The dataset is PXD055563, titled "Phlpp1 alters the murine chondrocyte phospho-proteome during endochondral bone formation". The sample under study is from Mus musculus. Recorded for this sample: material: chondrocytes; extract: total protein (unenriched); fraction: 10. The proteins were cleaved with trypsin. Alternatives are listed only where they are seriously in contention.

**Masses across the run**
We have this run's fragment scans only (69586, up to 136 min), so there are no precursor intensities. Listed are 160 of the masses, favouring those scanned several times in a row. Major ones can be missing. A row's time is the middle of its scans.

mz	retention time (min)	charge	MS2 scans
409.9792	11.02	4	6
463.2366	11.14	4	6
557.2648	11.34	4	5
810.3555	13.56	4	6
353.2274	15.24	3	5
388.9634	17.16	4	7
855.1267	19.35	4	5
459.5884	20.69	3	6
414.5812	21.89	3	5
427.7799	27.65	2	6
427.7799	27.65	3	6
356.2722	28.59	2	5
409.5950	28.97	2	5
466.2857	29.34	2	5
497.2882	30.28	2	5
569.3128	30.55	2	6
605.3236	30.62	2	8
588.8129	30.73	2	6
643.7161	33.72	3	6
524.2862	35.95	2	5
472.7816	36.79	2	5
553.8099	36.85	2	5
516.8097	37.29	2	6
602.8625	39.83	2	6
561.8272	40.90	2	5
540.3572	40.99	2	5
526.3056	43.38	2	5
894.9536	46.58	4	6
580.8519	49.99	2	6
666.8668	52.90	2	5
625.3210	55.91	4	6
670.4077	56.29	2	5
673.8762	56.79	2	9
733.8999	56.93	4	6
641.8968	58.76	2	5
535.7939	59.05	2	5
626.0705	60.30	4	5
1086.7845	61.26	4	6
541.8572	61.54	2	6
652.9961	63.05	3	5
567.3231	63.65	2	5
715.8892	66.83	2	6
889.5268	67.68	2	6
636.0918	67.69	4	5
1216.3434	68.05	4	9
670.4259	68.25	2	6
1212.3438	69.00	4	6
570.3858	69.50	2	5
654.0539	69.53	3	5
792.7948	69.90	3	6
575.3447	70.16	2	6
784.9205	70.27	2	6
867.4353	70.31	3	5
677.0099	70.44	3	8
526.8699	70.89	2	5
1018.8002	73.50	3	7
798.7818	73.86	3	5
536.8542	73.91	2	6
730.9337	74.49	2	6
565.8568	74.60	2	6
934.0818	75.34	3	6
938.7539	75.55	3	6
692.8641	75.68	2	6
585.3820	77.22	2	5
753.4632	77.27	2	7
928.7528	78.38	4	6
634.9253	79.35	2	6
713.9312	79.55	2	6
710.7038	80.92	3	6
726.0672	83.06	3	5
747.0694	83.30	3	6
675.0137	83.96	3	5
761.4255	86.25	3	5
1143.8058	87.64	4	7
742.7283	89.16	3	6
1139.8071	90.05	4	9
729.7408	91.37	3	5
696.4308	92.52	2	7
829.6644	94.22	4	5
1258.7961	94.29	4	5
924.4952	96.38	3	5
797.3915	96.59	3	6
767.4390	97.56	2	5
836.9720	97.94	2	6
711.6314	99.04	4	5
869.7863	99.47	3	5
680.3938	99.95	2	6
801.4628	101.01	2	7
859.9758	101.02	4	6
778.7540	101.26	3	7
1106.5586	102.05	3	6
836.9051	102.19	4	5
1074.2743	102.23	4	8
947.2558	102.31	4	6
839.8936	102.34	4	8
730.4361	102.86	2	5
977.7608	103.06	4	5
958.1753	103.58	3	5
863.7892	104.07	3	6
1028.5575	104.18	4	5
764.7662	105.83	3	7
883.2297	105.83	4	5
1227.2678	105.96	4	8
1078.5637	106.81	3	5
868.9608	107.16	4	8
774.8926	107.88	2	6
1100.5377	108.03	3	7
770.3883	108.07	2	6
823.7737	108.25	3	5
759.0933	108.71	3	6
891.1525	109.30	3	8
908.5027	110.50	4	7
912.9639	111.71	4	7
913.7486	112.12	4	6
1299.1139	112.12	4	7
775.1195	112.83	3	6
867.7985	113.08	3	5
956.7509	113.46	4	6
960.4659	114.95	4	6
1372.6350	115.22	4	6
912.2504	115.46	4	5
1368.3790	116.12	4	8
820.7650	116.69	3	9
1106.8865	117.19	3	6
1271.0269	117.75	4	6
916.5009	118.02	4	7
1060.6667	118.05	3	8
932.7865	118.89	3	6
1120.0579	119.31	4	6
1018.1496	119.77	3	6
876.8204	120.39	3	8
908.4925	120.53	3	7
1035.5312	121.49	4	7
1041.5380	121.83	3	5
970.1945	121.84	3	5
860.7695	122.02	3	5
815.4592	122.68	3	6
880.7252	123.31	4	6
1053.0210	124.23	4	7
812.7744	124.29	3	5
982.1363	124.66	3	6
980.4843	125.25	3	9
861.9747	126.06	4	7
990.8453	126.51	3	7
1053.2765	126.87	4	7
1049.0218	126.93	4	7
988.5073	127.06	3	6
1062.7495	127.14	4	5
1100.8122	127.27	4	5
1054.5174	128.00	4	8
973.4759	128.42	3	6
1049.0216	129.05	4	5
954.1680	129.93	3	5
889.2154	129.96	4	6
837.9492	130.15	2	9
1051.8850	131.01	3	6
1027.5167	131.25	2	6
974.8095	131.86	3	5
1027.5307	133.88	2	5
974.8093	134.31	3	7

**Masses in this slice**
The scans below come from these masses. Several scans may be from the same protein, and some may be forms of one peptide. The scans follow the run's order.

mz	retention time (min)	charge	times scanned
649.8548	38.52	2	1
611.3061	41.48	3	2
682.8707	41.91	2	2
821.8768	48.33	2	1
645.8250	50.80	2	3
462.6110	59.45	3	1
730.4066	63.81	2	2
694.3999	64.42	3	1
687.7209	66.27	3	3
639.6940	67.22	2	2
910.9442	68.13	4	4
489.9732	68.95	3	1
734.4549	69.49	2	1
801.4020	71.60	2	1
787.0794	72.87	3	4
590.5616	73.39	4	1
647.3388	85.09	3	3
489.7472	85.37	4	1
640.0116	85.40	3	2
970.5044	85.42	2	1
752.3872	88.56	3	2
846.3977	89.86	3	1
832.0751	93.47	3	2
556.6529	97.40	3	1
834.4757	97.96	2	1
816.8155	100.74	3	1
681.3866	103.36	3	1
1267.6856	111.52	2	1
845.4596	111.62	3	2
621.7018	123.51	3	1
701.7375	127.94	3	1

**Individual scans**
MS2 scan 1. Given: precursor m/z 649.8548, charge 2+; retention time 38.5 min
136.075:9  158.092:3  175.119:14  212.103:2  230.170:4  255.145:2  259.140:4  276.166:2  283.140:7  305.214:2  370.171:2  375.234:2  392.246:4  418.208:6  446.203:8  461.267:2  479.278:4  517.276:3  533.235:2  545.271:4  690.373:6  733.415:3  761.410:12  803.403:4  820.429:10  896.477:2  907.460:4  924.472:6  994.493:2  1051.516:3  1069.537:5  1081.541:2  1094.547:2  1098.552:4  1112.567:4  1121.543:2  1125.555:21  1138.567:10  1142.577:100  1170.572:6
Possible peptides:
  [TMTpro]-SSPGGAYVTR: 99%
Peak assignments: 175.119 y1+ | 276.166 y2+ | 375.234 y3+ | 820.429 y8+ | 907.460 y9+ | 392.246 b1+ | 479.278 b2+ | 690.373 b5+ | 761.410 b6+ | 924.472 b7+ | 158.092 y1-NH3+ | 259.140 y2-NH3+ | 803.403 y8-NH3+ | 461.267 b2-H2O+ | 733.415 a6+ | 896.477 a7+ | 212.103 internal PGG | 283.140 internal PGGA | 446.203 internal PGGAY | 545.271 internal PGGAYV | 136.075 immonium Y | 305.214 whole tag

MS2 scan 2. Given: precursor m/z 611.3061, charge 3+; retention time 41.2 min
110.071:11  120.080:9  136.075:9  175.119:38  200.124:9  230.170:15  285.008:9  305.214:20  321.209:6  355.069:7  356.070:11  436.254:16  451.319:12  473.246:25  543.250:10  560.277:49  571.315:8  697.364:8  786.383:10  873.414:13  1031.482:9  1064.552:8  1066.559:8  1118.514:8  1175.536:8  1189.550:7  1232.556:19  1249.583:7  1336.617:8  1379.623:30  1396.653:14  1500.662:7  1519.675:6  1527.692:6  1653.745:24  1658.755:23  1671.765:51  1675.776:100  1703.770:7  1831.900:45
Possible peptides:
  [TMTpro]-MFGGSGTSSRPSSNR: 90%
Peak assignments: 175.119 y1+ | 560.277 y5+ | 1249.583 y13+ | 1396.653 y14+ | 436.254 b1+ | 697.364 b4+ | 543.250 y5-NH3+ | 786.383 y7-NH3+ | 873.414 y8-NH3+ | 1031.482 y10-NH3+ | 1118.514 y11-NH3+ | 1175.536 y12-NH3+ | 1232.556 y13-NH3+ | 1379.623 y14-NH3+ | 1831.900 prec+ | 120.080 immonium F | 305.214 whole tag

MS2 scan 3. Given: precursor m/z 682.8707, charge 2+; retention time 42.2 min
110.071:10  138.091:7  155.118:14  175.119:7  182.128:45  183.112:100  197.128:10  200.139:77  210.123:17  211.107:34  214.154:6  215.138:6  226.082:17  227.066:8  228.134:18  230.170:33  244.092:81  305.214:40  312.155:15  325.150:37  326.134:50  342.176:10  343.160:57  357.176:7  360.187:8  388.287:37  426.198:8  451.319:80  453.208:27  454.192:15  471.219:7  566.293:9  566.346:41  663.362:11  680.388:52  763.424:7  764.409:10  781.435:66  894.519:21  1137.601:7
Possible peptides:
  QVDQLTNDK[TMTpro]: 99%
Peak assignments: 451.319 y1+ | 566.346 y2+ | 680.388 y3+ | 781.435 y4+ | 894.519 y5+ | 1137.601 y7+ | 228.134 b2+ | 343.160 b3+ | 471.219 b4+ | 663.362 y3-NH3+ | 763.424 y4-H2O+ | 764.409 y4-NH3+ | 210.123 b2-H2O+ | 211.107 b2-NH3+ | 325.150 b3-H2O+ | 326.134 b3-NH3+ | 453.208 b4-H2O+ | 454.192 b4-NH3+ | 566.293 b5-H2O+ | 200.139 a2+ | 197.128 internal LT-H2O | 215.138 internal LT | 244.092 internal DQ | 357.176 internal DQL | 305.214 whole tag

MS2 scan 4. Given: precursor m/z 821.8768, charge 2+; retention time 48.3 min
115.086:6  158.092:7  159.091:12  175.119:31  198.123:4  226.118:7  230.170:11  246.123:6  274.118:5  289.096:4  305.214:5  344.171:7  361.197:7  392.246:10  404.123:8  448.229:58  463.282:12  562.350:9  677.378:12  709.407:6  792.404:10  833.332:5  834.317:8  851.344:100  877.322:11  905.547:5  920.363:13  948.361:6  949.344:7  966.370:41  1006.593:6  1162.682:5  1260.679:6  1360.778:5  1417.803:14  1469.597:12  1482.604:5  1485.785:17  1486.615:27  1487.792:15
Possible peptides:
  [TMTpro]-SAVDN[Deamidated]C[Carbamidomethyl]QDSWR: 99%
Peak assignments: 175.119 y1+ | 361.197 y2+ | 448.229 y3+ | 851.344 y6+ | 966.370 y7+ | 392.246 b1+ | 463.282 b2+ | 562.350 b3+ | 677.378 b4+ | 792.404 b5+ | 158.092 y1-NH3+ | 344.171 y2-NH3+ | 833.332 y6-H2O+ | 834.317 y6-NH3+ | 948.361 y7-H2O+ | 949.344 y7-NH3+ | 246.123 internal SW-CO | 274.118 internal SW | 289.096 internal C[Carbamidomethyl]Q | 404.123 internal N[Deamidated]C[Carbamidomethyl]Q | 159.091 immonium W | 305.214 whole tag

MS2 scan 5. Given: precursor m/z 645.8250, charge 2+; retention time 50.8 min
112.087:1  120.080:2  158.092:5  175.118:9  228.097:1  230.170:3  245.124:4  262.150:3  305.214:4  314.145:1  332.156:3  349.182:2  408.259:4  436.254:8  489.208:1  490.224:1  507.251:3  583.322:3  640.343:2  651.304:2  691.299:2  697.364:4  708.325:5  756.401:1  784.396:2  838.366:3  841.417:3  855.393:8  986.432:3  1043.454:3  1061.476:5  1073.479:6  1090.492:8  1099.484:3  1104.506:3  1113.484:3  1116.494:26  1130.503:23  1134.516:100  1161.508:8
Against scan 2, the neutral mass is about 541.26 Da lighter. The peaks in common include that scan's b1+, b4+ and y1+. Moved by the same mass: that scan's y13+ to 708.325 (y8+ here), y14+ to 855.393 (y9+ here).
Possible peptides:
  [TMTpro]-MFGGSGTSSR: 99%
Peak assignments: 175.118 y1+ | 262.150 y2+ | 349.182 y3+ | 507.251 y5+ | 651.304 y7+ | 708.325 y8+ | 855.393 y9+ | 436.254 b1+ | 583.322 b2+ | 640.343 b3+ | 697.364 b4+ | 784.396 b5+ | 841.417 b6+ | 158.092 y1-NH3+ | 245.124 y2-NH3+ | 332.156 y3-NH3+ | 490.224 y5-NH3+ | 691.299 y8-NH3+ | 838.366 y9-NH3+ | 408.259 a1+ | 756.401 a5+ | 112.087 immonium R-NH3 | 120.080 immonium F | 305.214 whole tag

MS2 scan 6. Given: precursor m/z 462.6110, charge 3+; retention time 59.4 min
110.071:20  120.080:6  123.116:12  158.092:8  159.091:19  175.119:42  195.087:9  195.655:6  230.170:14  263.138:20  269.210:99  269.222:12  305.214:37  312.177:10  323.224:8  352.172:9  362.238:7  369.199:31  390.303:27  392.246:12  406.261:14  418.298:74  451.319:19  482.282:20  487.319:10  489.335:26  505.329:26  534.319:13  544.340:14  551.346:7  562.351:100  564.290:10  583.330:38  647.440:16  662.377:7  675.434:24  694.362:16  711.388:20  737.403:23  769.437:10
Possible peptides:
  [TMTpro]-ISGIQTIGHR: 99%
Peak assignments: 175.119 y1+ | 312.177 y2+ | 369.199 y3+ | 482.282 y4+ | 583.330 y5+ | 711.388 y6+ | 418.298 b1+ | 505.329 b2+ | 562.351 b3+ | 675.434 b4+ | 158.092 y1-NH3+ | 352.172 y3-NH3+ | 694.362 y6-NH3+ | 487.319 b2-H2O+ | 544.340 b3-H2O+ | 390.303 a1+ | 647.440 a4+ | 195.087 internal GH | 110.071 immonium H | 305.214 whole tag

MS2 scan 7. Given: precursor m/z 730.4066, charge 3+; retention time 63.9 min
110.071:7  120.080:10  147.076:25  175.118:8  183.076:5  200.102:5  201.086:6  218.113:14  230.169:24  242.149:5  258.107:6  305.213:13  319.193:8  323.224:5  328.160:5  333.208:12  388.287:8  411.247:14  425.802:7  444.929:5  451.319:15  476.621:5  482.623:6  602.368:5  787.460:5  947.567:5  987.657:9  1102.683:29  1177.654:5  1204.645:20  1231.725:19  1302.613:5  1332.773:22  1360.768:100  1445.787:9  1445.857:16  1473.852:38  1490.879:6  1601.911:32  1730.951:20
Possible peptides:
  [TMTpro]-K[TMTpro]LHDEEIQELQAQ: 99%
Peak assignments: 147.076 y1+ | 218.113 y2+ | 425.802 b2++ | 987.657 b3+ | 1102.683 b4+ | 1231.725 b5+ | 1360.768 b6+ | 1473.852 b7+ | 1601.911 b8+ | 1730.951 b9+ | 200.102 y2-H2O+ | 201.086 y2-NH3+ | 328.160 y3-H2O+ | 1332.773 a6+ | 1445.857 a7+ | 242.149 internal IQ | 258.107 internal QE | 110.071 immonium H | 305.213 whole tag

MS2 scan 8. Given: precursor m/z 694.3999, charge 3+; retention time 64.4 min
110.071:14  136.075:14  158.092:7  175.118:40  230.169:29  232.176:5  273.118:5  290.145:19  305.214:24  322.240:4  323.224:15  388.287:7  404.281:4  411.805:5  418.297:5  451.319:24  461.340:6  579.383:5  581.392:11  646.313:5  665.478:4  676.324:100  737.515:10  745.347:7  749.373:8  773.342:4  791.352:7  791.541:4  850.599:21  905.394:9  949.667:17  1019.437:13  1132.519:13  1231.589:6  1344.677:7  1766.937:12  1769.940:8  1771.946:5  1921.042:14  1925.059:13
Possible peptides:
  [TMTpro]-K[TMTpro]LVINGGN[Deamidated]GTVEDR: 99%
Peak assignments: 175.118 y1+ | 290.145 y2+ | 676.324 y6+ | 791.352 y7+ | 905.394 y9+ | 1019.437 y10+ | 1132.519 y11+ | 1231.589 y12+ | 1344.677 y13+ | 737.515 b1+ | 850.599 b2+ | 949.667 b3+ | 158.092 y1-NH3+ | 273.118 y2-NH3+ | 773.342 y7-H2O+ | 305.214 whole tag

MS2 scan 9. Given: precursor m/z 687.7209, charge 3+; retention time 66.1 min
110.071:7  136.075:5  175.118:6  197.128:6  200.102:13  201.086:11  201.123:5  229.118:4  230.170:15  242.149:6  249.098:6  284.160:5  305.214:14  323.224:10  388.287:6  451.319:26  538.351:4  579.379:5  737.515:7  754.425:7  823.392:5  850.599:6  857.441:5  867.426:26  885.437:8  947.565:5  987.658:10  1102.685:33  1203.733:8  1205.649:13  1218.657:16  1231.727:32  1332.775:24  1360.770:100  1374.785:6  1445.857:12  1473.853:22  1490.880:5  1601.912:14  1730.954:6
Relative to scan 7, the neutral mass is about 128.06 Da lighter. Recurring here: scan 7's b3+, b4+, b5+, b6+, b7+, b8+ and b9+.
Possible peptides:
  [TMTpro]-K[TMTpro]LHDEEIQELQA: 99%
Peak assignments: 737.515 b1+ | 850.599 b2+ | 987.658 b3+ | 1102.685 b4+ | 1231.727 b5+ | 1360.770 b6+ | 1473.853 b7+ | 1601.912 b8+ | 1730.954 b9+ | 200.102 y2-H2O+ | 201.086 y2-NH3+ | 1203.733 a5+ | 1332.775 a6+ | 1445.857 a7+ | 242.149 internal IQ | 110.071 immonium H | 305.214 whole tag

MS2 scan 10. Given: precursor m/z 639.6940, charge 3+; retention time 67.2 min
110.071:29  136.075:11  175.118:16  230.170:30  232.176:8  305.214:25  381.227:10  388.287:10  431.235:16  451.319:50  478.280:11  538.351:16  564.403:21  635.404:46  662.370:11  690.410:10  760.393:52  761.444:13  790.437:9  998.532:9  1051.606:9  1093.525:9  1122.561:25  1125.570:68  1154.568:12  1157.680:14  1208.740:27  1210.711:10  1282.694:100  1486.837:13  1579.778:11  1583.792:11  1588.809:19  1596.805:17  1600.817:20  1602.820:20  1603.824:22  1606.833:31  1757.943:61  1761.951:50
Possible peptides:
  [TMTpro]-SK[TMTpro]FADLSEAANR: 90%
Peak assignments: 175.118 y1+ | 431.235 y4+ | 760.393 y7+ | 1093.525 y10+ | 1157.680 b5+ | 1486.837 b8+ | 305.214 whole tag

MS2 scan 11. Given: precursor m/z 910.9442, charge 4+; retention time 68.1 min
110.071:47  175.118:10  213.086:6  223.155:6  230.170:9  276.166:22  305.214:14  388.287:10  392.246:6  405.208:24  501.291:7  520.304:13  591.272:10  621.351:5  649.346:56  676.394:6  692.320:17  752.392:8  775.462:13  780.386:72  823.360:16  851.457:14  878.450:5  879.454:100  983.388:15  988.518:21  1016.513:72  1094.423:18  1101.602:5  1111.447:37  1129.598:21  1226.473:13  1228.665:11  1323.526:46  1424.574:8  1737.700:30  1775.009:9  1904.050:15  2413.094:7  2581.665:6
Possible peptides:
  [TMTpro]-SQEMVHLVNK[TMTpro]EPSETPDQC[Carbamidomethyl]MTADETR: 99%
Peak assignments: 175.118 y1+ | 276.166 y2+ | 405.208 y3+ | 591.272 y5+ | 692.320 y6+ | 823.360 y7+ | 983.388 y8+ | 1111.447 y9+ | 1226.473 y10+ | 1323.526 y11+ | 1424.574 y12+ | 1737.700 y15+ | 2413.094 y18+ | 392.246 b1+ | 520.304 b2+ | 649.346 b3+ | 780.386 b4+ | 879.454 b5+ | 1016.513 b6+ | 1129.598 b7+ | 1228.665 b8+ | 1775.009 b10+ | 1904.050 b11+ | 1094.423 y9-NH3+ | 621.351 a3+ | 752.392 a4+ | 851.457 a5+ | 988.518 a6+ | 1101.602 a7+ | 213.086 internal PD | 676.394 internal NK[TMTpro]E | 775.462 internal VNK[TMTpro]E | 110.071 immonium H | 305.214 whole tag

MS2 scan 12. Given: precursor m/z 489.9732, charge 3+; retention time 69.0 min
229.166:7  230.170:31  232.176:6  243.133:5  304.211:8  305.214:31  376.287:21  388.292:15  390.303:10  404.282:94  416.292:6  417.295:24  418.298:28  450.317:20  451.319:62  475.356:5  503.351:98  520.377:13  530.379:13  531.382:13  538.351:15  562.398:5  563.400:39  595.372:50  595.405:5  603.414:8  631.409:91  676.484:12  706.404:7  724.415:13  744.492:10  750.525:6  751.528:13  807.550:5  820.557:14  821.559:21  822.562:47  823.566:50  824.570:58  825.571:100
Possible peptides:
  [TMTpro]-VVQLEGSK[TMTpro]: 99%
Peak assignments: 451.319 y1+ | 538.351 y2+ | 595.372 y3+ | 724.415 y4+ | 404.282 b1+ | 503.351 b2+ | 631.409 b3+ | 744.492 b4+ | 706.404 y4-H2O+ | 376.287 a1+ | 475.356 a2+ | 603.414 a3+ | 243.133 internal LE | 305.214 whole tag

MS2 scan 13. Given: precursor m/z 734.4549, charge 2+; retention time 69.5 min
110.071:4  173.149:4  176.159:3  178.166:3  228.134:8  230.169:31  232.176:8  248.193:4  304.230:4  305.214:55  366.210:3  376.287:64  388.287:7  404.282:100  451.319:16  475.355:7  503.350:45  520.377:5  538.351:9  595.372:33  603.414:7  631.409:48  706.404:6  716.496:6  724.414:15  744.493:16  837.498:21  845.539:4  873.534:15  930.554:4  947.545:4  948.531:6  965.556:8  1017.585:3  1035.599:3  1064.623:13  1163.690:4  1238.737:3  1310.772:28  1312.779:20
Same neutral mass as scan 12, at another charge. Shared peaks include scan 12's b1+, b2+, b3+, b4+, y1+, y2+, y3+ and y4+.
Possible peptides:
  [TMTpro]-VVQLEGSK[TMTpro]: 99%
Peak assignments: 451.319 y1+ | 538.351 y2+ | 595.372 y3+ | 724.414 y4+ | 837.498 y5+ | 965.556 y6+ | 1064.623 y7+ | 404.282 b1+ | 503.350 b2+ | 631.409 b3+ | 744.493 b4+ | 873.534 b5+ | 930.554 b6+ | 1017.585 b7+ | 706.404 y4-H2O+ | 947.545 y6-H2O+ | 948.531 y6-NH3+ | 376.287 a1+ | 475.355 a2+ | 603.414 a3+ | 716.496 a4+ | 845.539 a5+ | 228.134 internal VQ | 305.214 whole tag

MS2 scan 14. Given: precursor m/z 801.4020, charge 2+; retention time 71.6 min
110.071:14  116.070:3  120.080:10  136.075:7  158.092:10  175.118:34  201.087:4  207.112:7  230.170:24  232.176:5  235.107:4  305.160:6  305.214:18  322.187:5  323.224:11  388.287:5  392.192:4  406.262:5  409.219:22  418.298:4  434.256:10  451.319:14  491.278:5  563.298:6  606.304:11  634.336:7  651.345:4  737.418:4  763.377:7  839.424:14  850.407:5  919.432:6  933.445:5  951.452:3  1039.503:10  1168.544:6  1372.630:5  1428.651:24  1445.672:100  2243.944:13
Possible peptides:
  [TMTpro]-EEAESTLQ[Deamidated]SFR: 98%
Peak assignments: 175.118 y1+ | 322.187 y2+ | 409.219 y3+ | 651.345 y5+ | 839.424 y7+ | 1039.503 y9+ | 1168.544 y10+ | 434.256 b1+ | 563.298 b2+ | 634.336 b3+ | 763.377 b4+ | 850.407 b5+ | 951.452 b6+ | 158.092 y1-NH3+ | 305.160 y2-NH3+ | 392.192 y3-NH3+ | 933.445 b6-H2O+ | 406.262 a1+ | 120.080 immonium F | 305.214 whole tag

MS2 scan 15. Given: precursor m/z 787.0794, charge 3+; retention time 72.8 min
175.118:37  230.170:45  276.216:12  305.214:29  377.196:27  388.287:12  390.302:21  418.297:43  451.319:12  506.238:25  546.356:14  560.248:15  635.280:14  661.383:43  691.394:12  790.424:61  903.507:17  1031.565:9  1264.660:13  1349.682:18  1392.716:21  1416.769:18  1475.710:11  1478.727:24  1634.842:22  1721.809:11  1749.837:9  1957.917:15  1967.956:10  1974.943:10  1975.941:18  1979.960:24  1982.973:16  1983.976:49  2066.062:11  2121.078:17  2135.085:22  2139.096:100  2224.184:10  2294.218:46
Possible peptides:
  [TMTpro]-LQDEIQNM[Oxidation]K[TMTpro]EEMAR: 99%
Peak assignments: 175.118 y1+ | 377.196 y3+ | 506.238 y4+ | 635.280 y5+ | 418.297 b1+ | 546.356 b2+ | 661.383 b3+ | 790.424 b4+ | 903.507 b5+ | 1031.565 b6+ | 1264.660 y8-CH4SO+ | 1392.716 y9-CH4SO+ | 1634.842 y11-CH4SO+ | 390.302 a1+ | 691.394 internal K[TMTpro]EE | 305.214 whole tag

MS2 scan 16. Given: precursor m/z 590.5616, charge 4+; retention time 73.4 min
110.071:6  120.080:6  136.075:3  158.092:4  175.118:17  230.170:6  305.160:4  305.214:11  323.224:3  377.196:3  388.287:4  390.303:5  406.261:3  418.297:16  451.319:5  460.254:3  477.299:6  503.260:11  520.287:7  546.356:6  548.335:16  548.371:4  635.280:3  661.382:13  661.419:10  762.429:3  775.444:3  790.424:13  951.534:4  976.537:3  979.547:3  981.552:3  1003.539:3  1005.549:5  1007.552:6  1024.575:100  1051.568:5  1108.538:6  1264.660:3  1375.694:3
The same neutral mass as scan 15, at another charge. The peaks in common include scan 15's b1+, b2+, b3+, b4+, y1+, y3+ and y5+.
Possible peptides:
  [TMTpro]-LQDEIQNM[Oxidation]K[TMTpro]EEMAR: 99%
Peak assignments: 175.118 y1+ | 377.196 y3+ | 635.280 y5+ | 418.297 b1+ | 546.356 b2+ | 661.382 b3+ | 790.424 b4+ | 158.092 y1-NH3+ | 1264.660 y8-CH4SO+ | 390.303 a1+ | 762.429 a4+ | 305.214 whole tag
Probable co-eluting peptide: [TMTpro]-TAALPTFR (2+, m/z 590.85): 477.299 b2+ | 520.287 y4+ | 548.335 b3+ | 661.419 b4+ | 775.444 y7+

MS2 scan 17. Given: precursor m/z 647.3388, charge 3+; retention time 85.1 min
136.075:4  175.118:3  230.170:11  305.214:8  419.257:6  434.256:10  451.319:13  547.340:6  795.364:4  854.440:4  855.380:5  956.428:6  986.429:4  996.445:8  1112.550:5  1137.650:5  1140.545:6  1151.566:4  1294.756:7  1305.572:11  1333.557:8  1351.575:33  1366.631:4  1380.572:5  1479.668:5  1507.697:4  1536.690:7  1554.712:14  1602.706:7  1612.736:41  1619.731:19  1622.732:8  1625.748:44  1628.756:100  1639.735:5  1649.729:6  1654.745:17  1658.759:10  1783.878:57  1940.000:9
Possible peptides:
  [TMTpro]-NLQEAEEWYK[TMTpro] + a sodium ion in place of a proton (+21.982 Da) (site open): 40%
  anything else: 60%
Peak assignments: 451.319 y1+ | 1151.566 y6+ | 419.257 b1+ | 1140.545 b7+ | 1112.550 a7+ | 1940.000 prec+ | 136.075 immonium Y | 305.214 whole tag

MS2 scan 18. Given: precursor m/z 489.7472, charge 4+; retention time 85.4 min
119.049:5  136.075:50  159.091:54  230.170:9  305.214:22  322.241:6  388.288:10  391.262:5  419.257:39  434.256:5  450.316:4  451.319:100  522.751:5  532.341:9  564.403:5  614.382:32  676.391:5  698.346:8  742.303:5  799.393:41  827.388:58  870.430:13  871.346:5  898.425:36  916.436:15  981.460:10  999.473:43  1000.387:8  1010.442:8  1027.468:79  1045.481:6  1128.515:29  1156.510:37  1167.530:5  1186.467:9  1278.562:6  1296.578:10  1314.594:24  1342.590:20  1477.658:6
Possible peptides:
  [TMTpro]-NLQEAEEWYK[TMTpro] with a calcium ion in place of two protons (+37.947 Da) (unlocalised): 90%
Peak assignments: 451.319 y1+ | 614.382 y2+ | 1296.578 y7+ | 419.257 b1+ | 532.341 b2+ | 827.388 b4+ | 898.425 b5+ | 1027.468 b6+ | 1156.510 b7+ | 1342.590 b8+ | 1278.562 y7-H2O+ | 1010.442 b6-NH3+ | 391.262 a1+ | 799.393 a4+ | 870.430 a5+ | 999.473 a6+ | 1128.515 a7+ | 1314.594 a8+ | 136.075 immonium Y | 159.091 immonium W | 305.214 whole tag

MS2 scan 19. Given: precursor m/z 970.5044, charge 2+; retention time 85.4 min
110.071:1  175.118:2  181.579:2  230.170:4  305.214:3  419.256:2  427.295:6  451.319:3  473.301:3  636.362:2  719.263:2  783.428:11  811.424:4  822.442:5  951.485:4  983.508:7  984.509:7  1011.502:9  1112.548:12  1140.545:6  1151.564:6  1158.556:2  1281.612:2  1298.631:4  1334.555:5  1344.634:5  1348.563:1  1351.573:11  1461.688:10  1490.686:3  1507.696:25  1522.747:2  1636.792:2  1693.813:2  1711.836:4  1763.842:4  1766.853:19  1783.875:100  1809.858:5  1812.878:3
Possible peptides:
  [TMTpro]-NLQEAEEWYK[TMTpro] with a sodium ion in place of a proton (+21.982 Da); the site is not settled: 40%
  anything else: 60%
Peak assignments: 451.319 y1+ | 419.256 b1+ | 811.424 b4+ | 1011.502 b6+ | 1140.545 b7+ | 783.428 y3-NH3+ | 1112.548 y6-NH3+ | 983.508 a6+ | 305.214 whole tag | 984.509 a6+ iso1

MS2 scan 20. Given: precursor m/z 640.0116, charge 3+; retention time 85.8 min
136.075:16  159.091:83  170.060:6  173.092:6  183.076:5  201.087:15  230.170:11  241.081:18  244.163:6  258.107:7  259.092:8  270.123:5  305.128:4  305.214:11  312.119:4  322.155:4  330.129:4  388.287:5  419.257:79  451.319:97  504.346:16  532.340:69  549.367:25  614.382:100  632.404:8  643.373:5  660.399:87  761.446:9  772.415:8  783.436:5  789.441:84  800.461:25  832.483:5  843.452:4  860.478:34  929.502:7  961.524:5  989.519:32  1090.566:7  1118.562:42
Compared with scan 18, this peptide measures about 37.95 Da lighter. Recurring here: that scan's b1+, b2+, y1+ and y2+. Moved by the same mass: that scan's b4+ to 789.441, b5+ to 860.478, b6+ to 989.519, b7+ to 1118.562.
Possible peptides:
  [TMTpro]-NLQEAEEWYK[TMTpro]: 99%
Peak assignments: 451.319 y1+ | 614.382 y2+ | 800.461 y3+ | 929.502 y4+ | 419.257 b1+ | 532.340 b2+ | 660.399 b3+ | 789.441 b4+ | 860.478 b5+ | 989.519 b6+ | 1118.562 b7+ | 783.436 y3-NH3+ | 643.373 b3-NH3+ | 772.415 b4-NH3+ | 843.452 b5-NH3+ | 504.346 a2+ | 632.404 a3+ | 761.446 a4+ | 832.483 a5+ | 961.524 a6+ | 1090.566 a7+ | 173.092 internal EA-CO | 183.076 internal EA-H2O | 201.087 internal EA | 241.081 internal EE-H2O | 258.107 internal QE | 259.092 internal EE | 312.119 internal EAE-H2O | 330.129 internal EAE | 136.075 immonium Y | 159.091 immonium W | 305.214 whole tag

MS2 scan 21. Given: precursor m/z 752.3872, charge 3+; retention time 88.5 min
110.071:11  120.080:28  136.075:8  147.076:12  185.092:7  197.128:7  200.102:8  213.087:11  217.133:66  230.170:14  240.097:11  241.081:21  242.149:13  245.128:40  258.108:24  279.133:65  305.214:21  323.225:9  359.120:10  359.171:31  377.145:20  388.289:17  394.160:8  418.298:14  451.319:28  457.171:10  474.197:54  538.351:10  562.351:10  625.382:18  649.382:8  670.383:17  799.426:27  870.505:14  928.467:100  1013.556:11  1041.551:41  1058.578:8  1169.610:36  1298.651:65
Possible peptides:
  [TMTpro]-LHDEEIQELQAQIQEQ: 99%
Peak assignments: 147.076 y1+ | 418.298 b1+ | 670.383 b3+ | 799.426 b4+ | 928.467 b5+ | 1041.551 b6+ | 1169.610 b7+ | 1298.651 b8+ | 258.108 y2-H2O+ | 1013.556 a6+ | 110.071 immonium H | 305.214 whole tag

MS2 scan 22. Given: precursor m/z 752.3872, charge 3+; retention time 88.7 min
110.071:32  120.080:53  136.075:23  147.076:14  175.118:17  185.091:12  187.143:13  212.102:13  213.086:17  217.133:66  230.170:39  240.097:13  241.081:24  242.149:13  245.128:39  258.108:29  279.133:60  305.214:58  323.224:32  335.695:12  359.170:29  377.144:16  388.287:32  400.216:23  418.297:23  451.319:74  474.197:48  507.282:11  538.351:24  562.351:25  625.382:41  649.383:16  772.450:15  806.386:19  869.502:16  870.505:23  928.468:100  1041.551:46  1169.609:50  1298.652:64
The same precursor as scan 21 and at about the same time. Shared peaks include that scan's b1+, b5+, b6+, b7+, b8+ and y1+.
Possible peptides:
  [TMTpro]-LHDEEIQELQAQIQEQ: 99%
Peak assignments: 147.076 y1+ | 418.297 b1+ | 335.695 b3++ | 400.216 b4++ | 928.468 b5+ | 1041.551 b6+ | 1169.609 b7+ | 1298.652 b8+ | 258.108 y2-H2O+ | 110.071 immonium H | 305.214 whole tag

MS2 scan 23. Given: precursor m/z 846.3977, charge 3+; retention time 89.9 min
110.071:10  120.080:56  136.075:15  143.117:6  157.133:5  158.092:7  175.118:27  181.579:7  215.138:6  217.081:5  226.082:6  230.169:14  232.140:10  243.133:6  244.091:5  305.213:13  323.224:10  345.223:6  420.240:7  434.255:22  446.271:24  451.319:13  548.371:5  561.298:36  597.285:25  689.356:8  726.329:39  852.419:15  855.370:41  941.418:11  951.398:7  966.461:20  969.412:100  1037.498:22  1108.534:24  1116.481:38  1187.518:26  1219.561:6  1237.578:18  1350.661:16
Possible peptides:
  [TMTpro]-EM[Dioxidation]EENFALEAANYQDTIGR: 90%
Peak assignments: 175.118 y1+ | 232.140 y2+ | 345.223 y3+ | 446.271 y4+ | 561.298 y5+ | 689.356 y6+ | 852.419 y7+ | 966.461 y8+ | 1037.498 y9+ | 1108.534 y10+ | 1237.578 y11+ | 1350.661 y12+ | 434.255 b1+ | 597.285 b2+ | 726.329 b3+ | 855.370 b4+ | 969.412 b5+ | 1116.481 b6+ | 1187.518 b7+ | 158.092 y1-NH3+ | 1219.561 y11-H2O+ | 951.398 b5-H2O+ | 941.418 a5+ | 215.138 internal TI | 217.081 internal DT | 226.082 internal EN-H2O | 243.133 internal LE | 244.091 internal EN | 120.080 immonium F | 136.075 immonium Y | 305.213 whole tag

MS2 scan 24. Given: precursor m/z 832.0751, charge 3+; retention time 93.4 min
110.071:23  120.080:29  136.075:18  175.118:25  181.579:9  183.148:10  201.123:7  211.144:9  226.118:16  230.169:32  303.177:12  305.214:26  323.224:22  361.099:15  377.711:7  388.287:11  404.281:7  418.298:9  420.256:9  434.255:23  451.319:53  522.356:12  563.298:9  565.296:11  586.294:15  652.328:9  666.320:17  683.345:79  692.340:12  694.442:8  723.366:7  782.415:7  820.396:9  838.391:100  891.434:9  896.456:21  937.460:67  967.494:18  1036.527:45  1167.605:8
Possible peptides:
  [TMTpro]-EMSADVVC[Carbamidomethyl]MSLANVPPGEQR: 99%
Peak assignments: 175.118 y1+ | 303.177 y2+ | 586.294 y5+ | 683.345 y6+ | 782.415 y7+ | 896.456 y8+ | 967.494 y9+ | 1167.605 y11+ | 434.255 b1+ | 565.296 b2+ | 652.328 b3+ | 723.366 b4+ | 838.391 b5+ | 937.460 b6+ | 1036.527 b7+ | 666.320 y6-NH3+ | 201.123 internal SL | 305.214 whole tag

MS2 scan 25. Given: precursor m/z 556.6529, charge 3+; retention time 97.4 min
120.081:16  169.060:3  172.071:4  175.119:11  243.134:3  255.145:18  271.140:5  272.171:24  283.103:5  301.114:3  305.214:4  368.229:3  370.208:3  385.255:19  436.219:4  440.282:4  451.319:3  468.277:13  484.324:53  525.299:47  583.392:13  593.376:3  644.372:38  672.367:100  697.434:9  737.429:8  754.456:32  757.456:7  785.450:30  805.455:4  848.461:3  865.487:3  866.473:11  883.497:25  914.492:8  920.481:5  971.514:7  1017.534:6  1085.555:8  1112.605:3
Possible peptides:
  [TMTpro]-YGFIEGNVVIPR: 99%
Peak assignments: 175.119 y1+ | 272.171 y2+ | 385.255 y3+ | 484.324 y4+ | 583.392 y5+ | 697.434 y6+ | 754.456 y7+ | 883.497 y8+ | 468.277 b1+ | 525.299 b2+ | 672.367 b3+ | 785.450 b4+ | 914.492 b5+ | 971.514 b6+ | 1085.555 b7+ | 255.145 y2-NH3+ | 368.229 y3-NH3+ | 737.429 y7-NH3+ | 865.487 y8-H2O+ | 866.473 y8-NH3+ | 440.282 a1+ | 644.372 a3+ | 757.456 a4+ | 172.071 internal GN | 243.134 internal IE | 271.140 internal GNV | 283.103 internal EGN-H2O | 301.114 internal EGN | 370.208 internal GNVV | 120.081 immonium F | 305.214 whole tag

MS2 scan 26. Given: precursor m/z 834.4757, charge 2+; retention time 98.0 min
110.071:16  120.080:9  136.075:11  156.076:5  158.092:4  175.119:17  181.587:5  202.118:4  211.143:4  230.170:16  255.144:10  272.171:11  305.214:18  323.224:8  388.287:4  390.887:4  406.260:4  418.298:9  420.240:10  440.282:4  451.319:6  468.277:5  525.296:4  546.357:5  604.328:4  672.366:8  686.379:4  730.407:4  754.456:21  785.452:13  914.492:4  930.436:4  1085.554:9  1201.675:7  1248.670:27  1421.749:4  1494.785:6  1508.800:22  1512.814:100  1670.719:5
The same neutral mass as scan 25, in a different charge state. Shared peaks include that scan's b2+, b3+, b4+, b5+, b7+, y1+, y2+ and y7+.
Possible peptides:
  [TMTpro]-YGFIEGNVVIPR: 99%
Peak assignments: 175.119 y1+ | 272.171 y2+ | 754.456 y7+ | 468.277 b1+ | 525.296 b2+ | 672.366 b3+ | 785.452 b4+ | 914.492 b5+ | 1085.554 b7+ | 158.092 y1-NH3+ | 255.144 y2-NH3+ | 440.282 a1+ | 120.080 immonium F | 136.075 immonium Y | 305.214 whole tag

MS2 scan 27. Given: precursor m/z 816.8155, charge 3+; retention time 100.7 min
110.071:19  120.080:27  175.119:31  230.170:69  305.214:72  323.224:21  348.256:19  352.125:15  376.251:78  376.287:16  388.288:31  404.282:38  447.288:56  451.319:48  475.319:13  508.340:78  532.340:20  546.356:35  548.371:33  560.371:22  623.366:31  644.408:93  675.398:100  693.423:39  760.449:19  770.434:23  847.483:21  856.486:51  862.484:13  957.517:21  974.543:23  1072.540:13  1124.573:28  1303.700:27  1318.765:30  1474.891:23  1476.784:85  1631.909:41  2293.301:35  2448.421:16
Possible peptides:
  [TMTpro]-VQIDVDVSK[TMTpro]PDLTAALR: 90%
Peak assignments: 175.119 y1+ | 644.408 y6+ | 856.486 y8+ | 1474.891 y11+ | 404.282 b1+ | 532.340 b2+ | 760.449 b4+ | 974.543 b6+ | 957.517 b6-NH3+ | 376.287 a1+ | 2448.421 prec+ | 305.214 whole tag

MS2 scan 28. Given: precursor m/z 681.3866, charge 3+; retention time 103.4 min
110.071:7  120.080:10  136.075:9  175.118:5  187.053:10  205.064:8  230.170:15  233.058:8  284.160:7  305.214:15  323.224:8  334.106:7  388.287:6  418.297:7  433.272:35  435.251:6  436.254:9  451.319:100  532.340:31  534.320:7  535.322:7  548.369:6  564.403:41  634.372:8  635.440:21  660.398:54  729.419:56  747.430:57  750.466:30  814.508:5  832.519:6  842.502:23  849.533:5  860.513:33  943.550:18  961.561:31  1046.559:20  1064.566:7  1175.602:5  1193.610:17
Possible peptides:
  [TMTpro]-QVQSLTCEVDALK[TMTpro]: 99%
Peak assignments: 451.319 y1+ | 564.403 y2+ | 635.440 y3+ | 750.466 y4+ | 849.533 y5+ | 433.272 b1+ | 532.340 b2+ | 660.398 b3+ | 747.430 b4+ | 860.513 b5+ | 961.561 b6+ | 1064.566 b7+ | 1193.610 b8+ | 729.419 b4-H2O+ | 842.502 b5-H2O+ | 943.550 b6-H2O+ | 1046.559 b7-H2O+ | 1175.602 b8-H2O+ | 832.519 a5+ | 187.053 internal TC-H2O | 205.064 internal TC | 233.058 internal CE | 334.106 internal TCE | 305.214 whole tag

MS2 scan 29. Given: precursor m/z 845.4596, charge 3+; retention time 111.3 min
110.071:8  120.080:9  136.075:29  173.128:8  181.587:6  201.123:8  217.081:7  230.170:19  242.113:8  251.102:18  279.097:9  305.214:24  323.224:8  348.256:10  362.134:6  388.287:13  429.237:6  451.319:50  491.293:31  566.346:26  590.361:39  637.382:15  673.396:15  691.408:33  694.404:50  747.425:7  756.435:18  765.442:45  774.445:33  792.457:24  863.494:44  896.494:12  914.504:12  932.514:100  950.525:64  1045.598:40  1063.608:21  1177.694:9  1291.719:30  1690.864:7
Possible peptides:
  [TMTpro]-WVTTASLLDYDTVAGADK[TMTpro]: 99%
Peak assignments: 451.319 y1+ | 566.346 y2+ | 637.382 y3+ | 694.404 y4+ | 765.442 y5+ | 491.293 b1+ | 590.361 b2+ | 691.408 b3+ | 792.457 b4+ | 863.494 b5+ | 950.525 b6+ | 1063.608 b7+ | 1291.719 b9+ | 747.425 y5-H2O+ | 673.396 b3-H2O+ | 774.445 b4-H2O+ | 932.514 b6-H2O+ | 1045.598 b7-H2O+ | 173.128 internal VT-CO | 201.123 internal VT | 217.081 internal DT | 251.102 internal DY-CO | 279.097 internal DY | 429.237 internal SLLD | 136.075 immonium Y | 305.214 whole tag

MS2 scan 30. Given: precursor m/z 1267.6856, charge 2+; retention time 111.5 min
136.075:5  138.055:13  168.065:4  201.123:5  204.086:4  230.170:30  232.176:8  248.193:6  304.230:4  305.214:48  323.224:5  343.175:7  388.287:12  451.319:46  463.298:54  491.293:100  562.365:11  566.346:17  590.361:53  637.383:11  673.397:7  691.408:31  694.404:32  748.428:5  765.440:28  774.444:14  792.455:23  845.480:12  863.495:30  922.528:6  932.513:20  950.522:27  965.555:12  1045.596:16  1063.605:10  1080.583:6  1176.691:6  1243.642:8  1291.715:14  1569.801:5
The same neutral mass as scan 29, at another charge and at about the same time. Recurring here: that scan's b6+, b7+, b9+, y1+, y2+, y3+, y4+ and y5+.
Possible peptides:
  [TMTpro]-WVTTASLLDYDTVAGADK[TMTpro]: 99%
Peak assignments: 451.319 y1+ | 566.346 y2+ | 637.383 y3+ | 694.404 y4+ | 765.440 y5+ | 965.555 y7+ | 1080.583 y8+ | 1243.642 y9+ | 491.293 b1+ | 590.361 b2+ | 691.408 b3+ | 792.455 b4+ | 863.495 b5+ | 950.522 b6+ | 1063.605 b7+ | 1176.691 b8+ | 1291.715 b9+ | 1569.801 b11+ | 673.397 b3-H2O+ | 774.444 b4-H2O+ | 845.480 b5-H2O+ | 932.513 b6-H2O+ | 1045.596 b7-H2O+ | 463.298 a1+ | 562.365 a2+ | 922.528 a6+ | 201.123 internal VT | 136.075 immonium Y | 305.214 whole tag

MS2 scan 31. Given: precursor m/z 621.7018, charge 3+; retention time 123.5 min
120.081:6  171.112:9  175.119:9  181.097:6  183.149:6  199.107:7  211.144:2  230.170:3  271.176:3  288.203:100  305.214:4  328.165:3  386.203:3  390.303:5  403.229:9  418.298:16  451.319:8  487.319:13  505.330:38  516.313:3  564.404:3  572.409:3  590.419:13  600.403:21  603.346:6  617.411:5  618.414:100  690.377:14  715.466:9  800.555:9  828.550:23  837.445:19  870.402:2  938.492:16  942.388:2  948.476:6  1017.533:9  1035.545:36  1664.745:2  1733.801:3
Possible peptides:
  [TMTpro]-ISLPLPTFSSLN[Deamidated]LR: 99%
Peak assignments: 175.119 y1+ | 288.203 y2+ | 403.229 y3+ | 516.313 y4+ | 603.346 y5+ | 690.377 y6+ | 837.445 y7+ | 938.492 y8+ | 1035.545 y9+ | 418.298 b1+ | 505.330 b2+ | 618.414 b3+ | 715.466 b4+ | 828.550 b5+ | 271.176 y2-NH3+ | 386.203 y3-NH3+ | 1017.533 y9-H2O+ | 487.319 b2-H2O+ | 600.403 b3-H2O+ | 390.303 a1+ | 590.419 a3+ | 800.555 a5+ | 171.112 internal PT-CO | 181.097 internal PT-H2O | 183.149 internal LP-CO | 199.107 internal PT | 211.144 internal LP | 120.081 immonium F | 305.214 whole tag

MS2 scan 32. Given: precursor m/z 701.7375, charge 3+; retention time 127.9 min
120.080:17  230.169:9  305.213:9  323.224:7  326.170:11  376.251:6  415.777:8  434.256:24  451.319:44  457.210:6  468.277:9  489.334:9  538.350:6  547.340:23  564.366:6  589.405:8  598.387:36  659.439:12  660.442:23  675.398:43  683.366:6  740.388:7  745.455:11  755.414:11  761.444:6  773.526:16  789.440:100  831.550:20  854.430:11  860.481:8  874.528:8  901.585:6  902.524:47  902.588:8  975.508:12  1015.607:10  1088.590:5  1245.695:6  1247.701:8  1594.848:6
Possible peptides:
  [TMTpro]-ELQNLLLDDFFK[TMTpro]: 99%
Peak assignments: 451.319 y1+ | 598.387 y2+ | 745.455 y3+ | 860.481 y4+ | 975.508 y5+ | 1088.590 y6+ | 434.256 b1+ | 547.340 b2+ | 675.398 b3+ | 789.440 b4+ | 902.524 b5+ | 1015.607 b6+ | 761.444 a4+ | 874.528 a5+ | 120.080 immonium F | 305.213 whole tag

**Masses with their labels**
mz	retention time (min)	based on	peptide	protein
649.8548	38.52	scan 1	[TMTpro]-SSPGGAYVTR	Vim
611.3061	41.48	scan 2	[TMTpro]-MFGGSGTSSRPSSNR	Vim
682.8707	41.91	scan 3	QVDQLTNDK[TMTpro]	Vim
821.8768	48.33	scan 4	[TMTpro]-SAVDN[Deamidated]C[Carbamidomethyl]QDSWR	Pgd
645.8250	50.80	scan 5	[TMTpro]-MFGGSGTSSR	Vim
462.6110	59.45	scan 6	[TMTpro]-ISGIQTIGHR	Sf3b3
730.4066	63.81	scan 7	[TMTpro]-K[TMTpro]LHDEEIQELQAQ	Vim
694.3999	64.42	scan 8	[TMTpro]-K[TMTpro]LVINGGN[Deamidated]GTVEDR	Cd44
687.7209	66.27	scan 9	[TMTpro]-K[TMTpro]LHDEEIQELQA	Vim
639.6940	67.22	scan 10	[TMTpro]-SK[TMTpro]FADLSEAANR	Vim
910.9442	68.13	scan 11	[TMTpro]-SQEMVHLVNK[TMTpro]EPSETPDQC[Carbamidomethyl]MTADETR	Cd44
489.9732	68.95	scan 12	[TMTpro]-VVQLEGSK[TMTpro]	Pgd
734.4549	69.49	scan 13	[TMTpro]-VVQLEGSK[TMTpro]	Pgd
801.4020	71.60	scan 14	[TMTpro]-EEAESTLQ[Deamidated]SFR	Vim
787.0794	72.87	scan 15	[TMTpro]-LQDEIQNM[Oxidation]K[TMTpro]EEMAR	Vim
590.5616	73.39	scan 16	[TMTpro]-LQDEIQNM[Oxidation]K[TMTpro]EEMAR	Vim
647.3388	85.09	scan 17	[TMTpro]-NLQEAEEWYK[TMTpro] and a sodium ion in place of a proton (+21.982 Da), position not fixed by the fragments (only a guess)	Vim (or a close relative), if the peptide is right
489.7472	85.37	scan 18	[TMTpro]-NLQEAEEWYK[TMTpro] + a calcium ion in place of two protons (+37.947 Da) (site open)	Vim (or a close relative)
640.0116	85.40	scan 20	[TMTpro]-NLQEAEEWYK[TMTpro]	Vim (or a close relative)
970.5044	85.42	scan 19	[TMTpro]-NLQEAEEWYK[TMTpro], carrying a sodium ion in place of a proton (+21.982 Da) at an undetermined site (only a guess)	Vim (or a close relative), if the peptide is right
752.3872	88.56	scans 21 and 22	[TMTpro]-LHDEEIQELQAQIQEQ	Vim
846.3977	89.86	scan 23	[TMTpro]-EM[Dioxidation]EENFALEAANYQDTIGR	Vim
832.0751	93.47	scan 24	[TMTpro]-EMSADVVC[Carbamidomethyl]MSLANVPPGEQR	Sf3b3
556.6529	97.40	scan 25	[TMTpro]-YGFIEGNVVIPR	Cd44
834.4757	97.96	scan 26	[TMTpro]-YGFIEGNVVIPR	Cd44
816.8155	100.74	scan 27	[TMTpro]-VQIDVDVSK[TMTpro]PDLTAALR	Vim
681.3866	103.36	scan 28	[TMTpro]-QVQSLTCEVDALK[TMTpro]	Vim
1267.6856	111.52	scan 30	[TMTpro]-WVTTASLLDYDTVAGADK[TMTpro]	Sf3b3
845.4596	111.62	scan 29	[TMTpro]-WVTTASLLDYDTVAGADK[TMTpro]	Sf3b3
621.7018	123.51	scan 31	[TMTpro]-ISLPLPTFSSLN[Deamidated]LR	Vim
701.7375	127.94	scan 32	[TMTpro]-ELQNLLLDDFFK[TMTpro]	Pgd

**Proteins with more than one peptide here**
- Scans 1, 2, 3, 5, 7, 9, 10, 14, 15, 16, 18, 20, 21, 22, 23, 27, 28 and 31: 15 peptides of Vimentin (Vim, P20152). These scans cover residues 14-28, 55-64, 160-168, 197-207, 236-252, 254-270, 283-304, 322-334, 346-378 and 411-424 of its 466 residues. 1 of the peptides could also come from a close relative. Scans 17 and 19 may belong here too.
- Scans 4, 12, 13 and 32: 3 peptides of 6-phosphogluconate dehydrogenase, decarboxylating (Pgd, Q9DCD0). These scans cover residues 309-316 and 385-407 of its 483 residues.
- Scans 6, 24, 29 and 30: 3 peptides of Splicing factor 3B subunit 3 (Sf3b3, Q921M3). These scans cover residues 582-601, 990-999 and 1032-1049 of its 1217 residues.
- Scans 8, 11, 25 and 26: 3 peptides of CD44 antigen (Cd44, P15379). These scans cover residues 81-92, 717-730 and 742-767 of its 778 residues.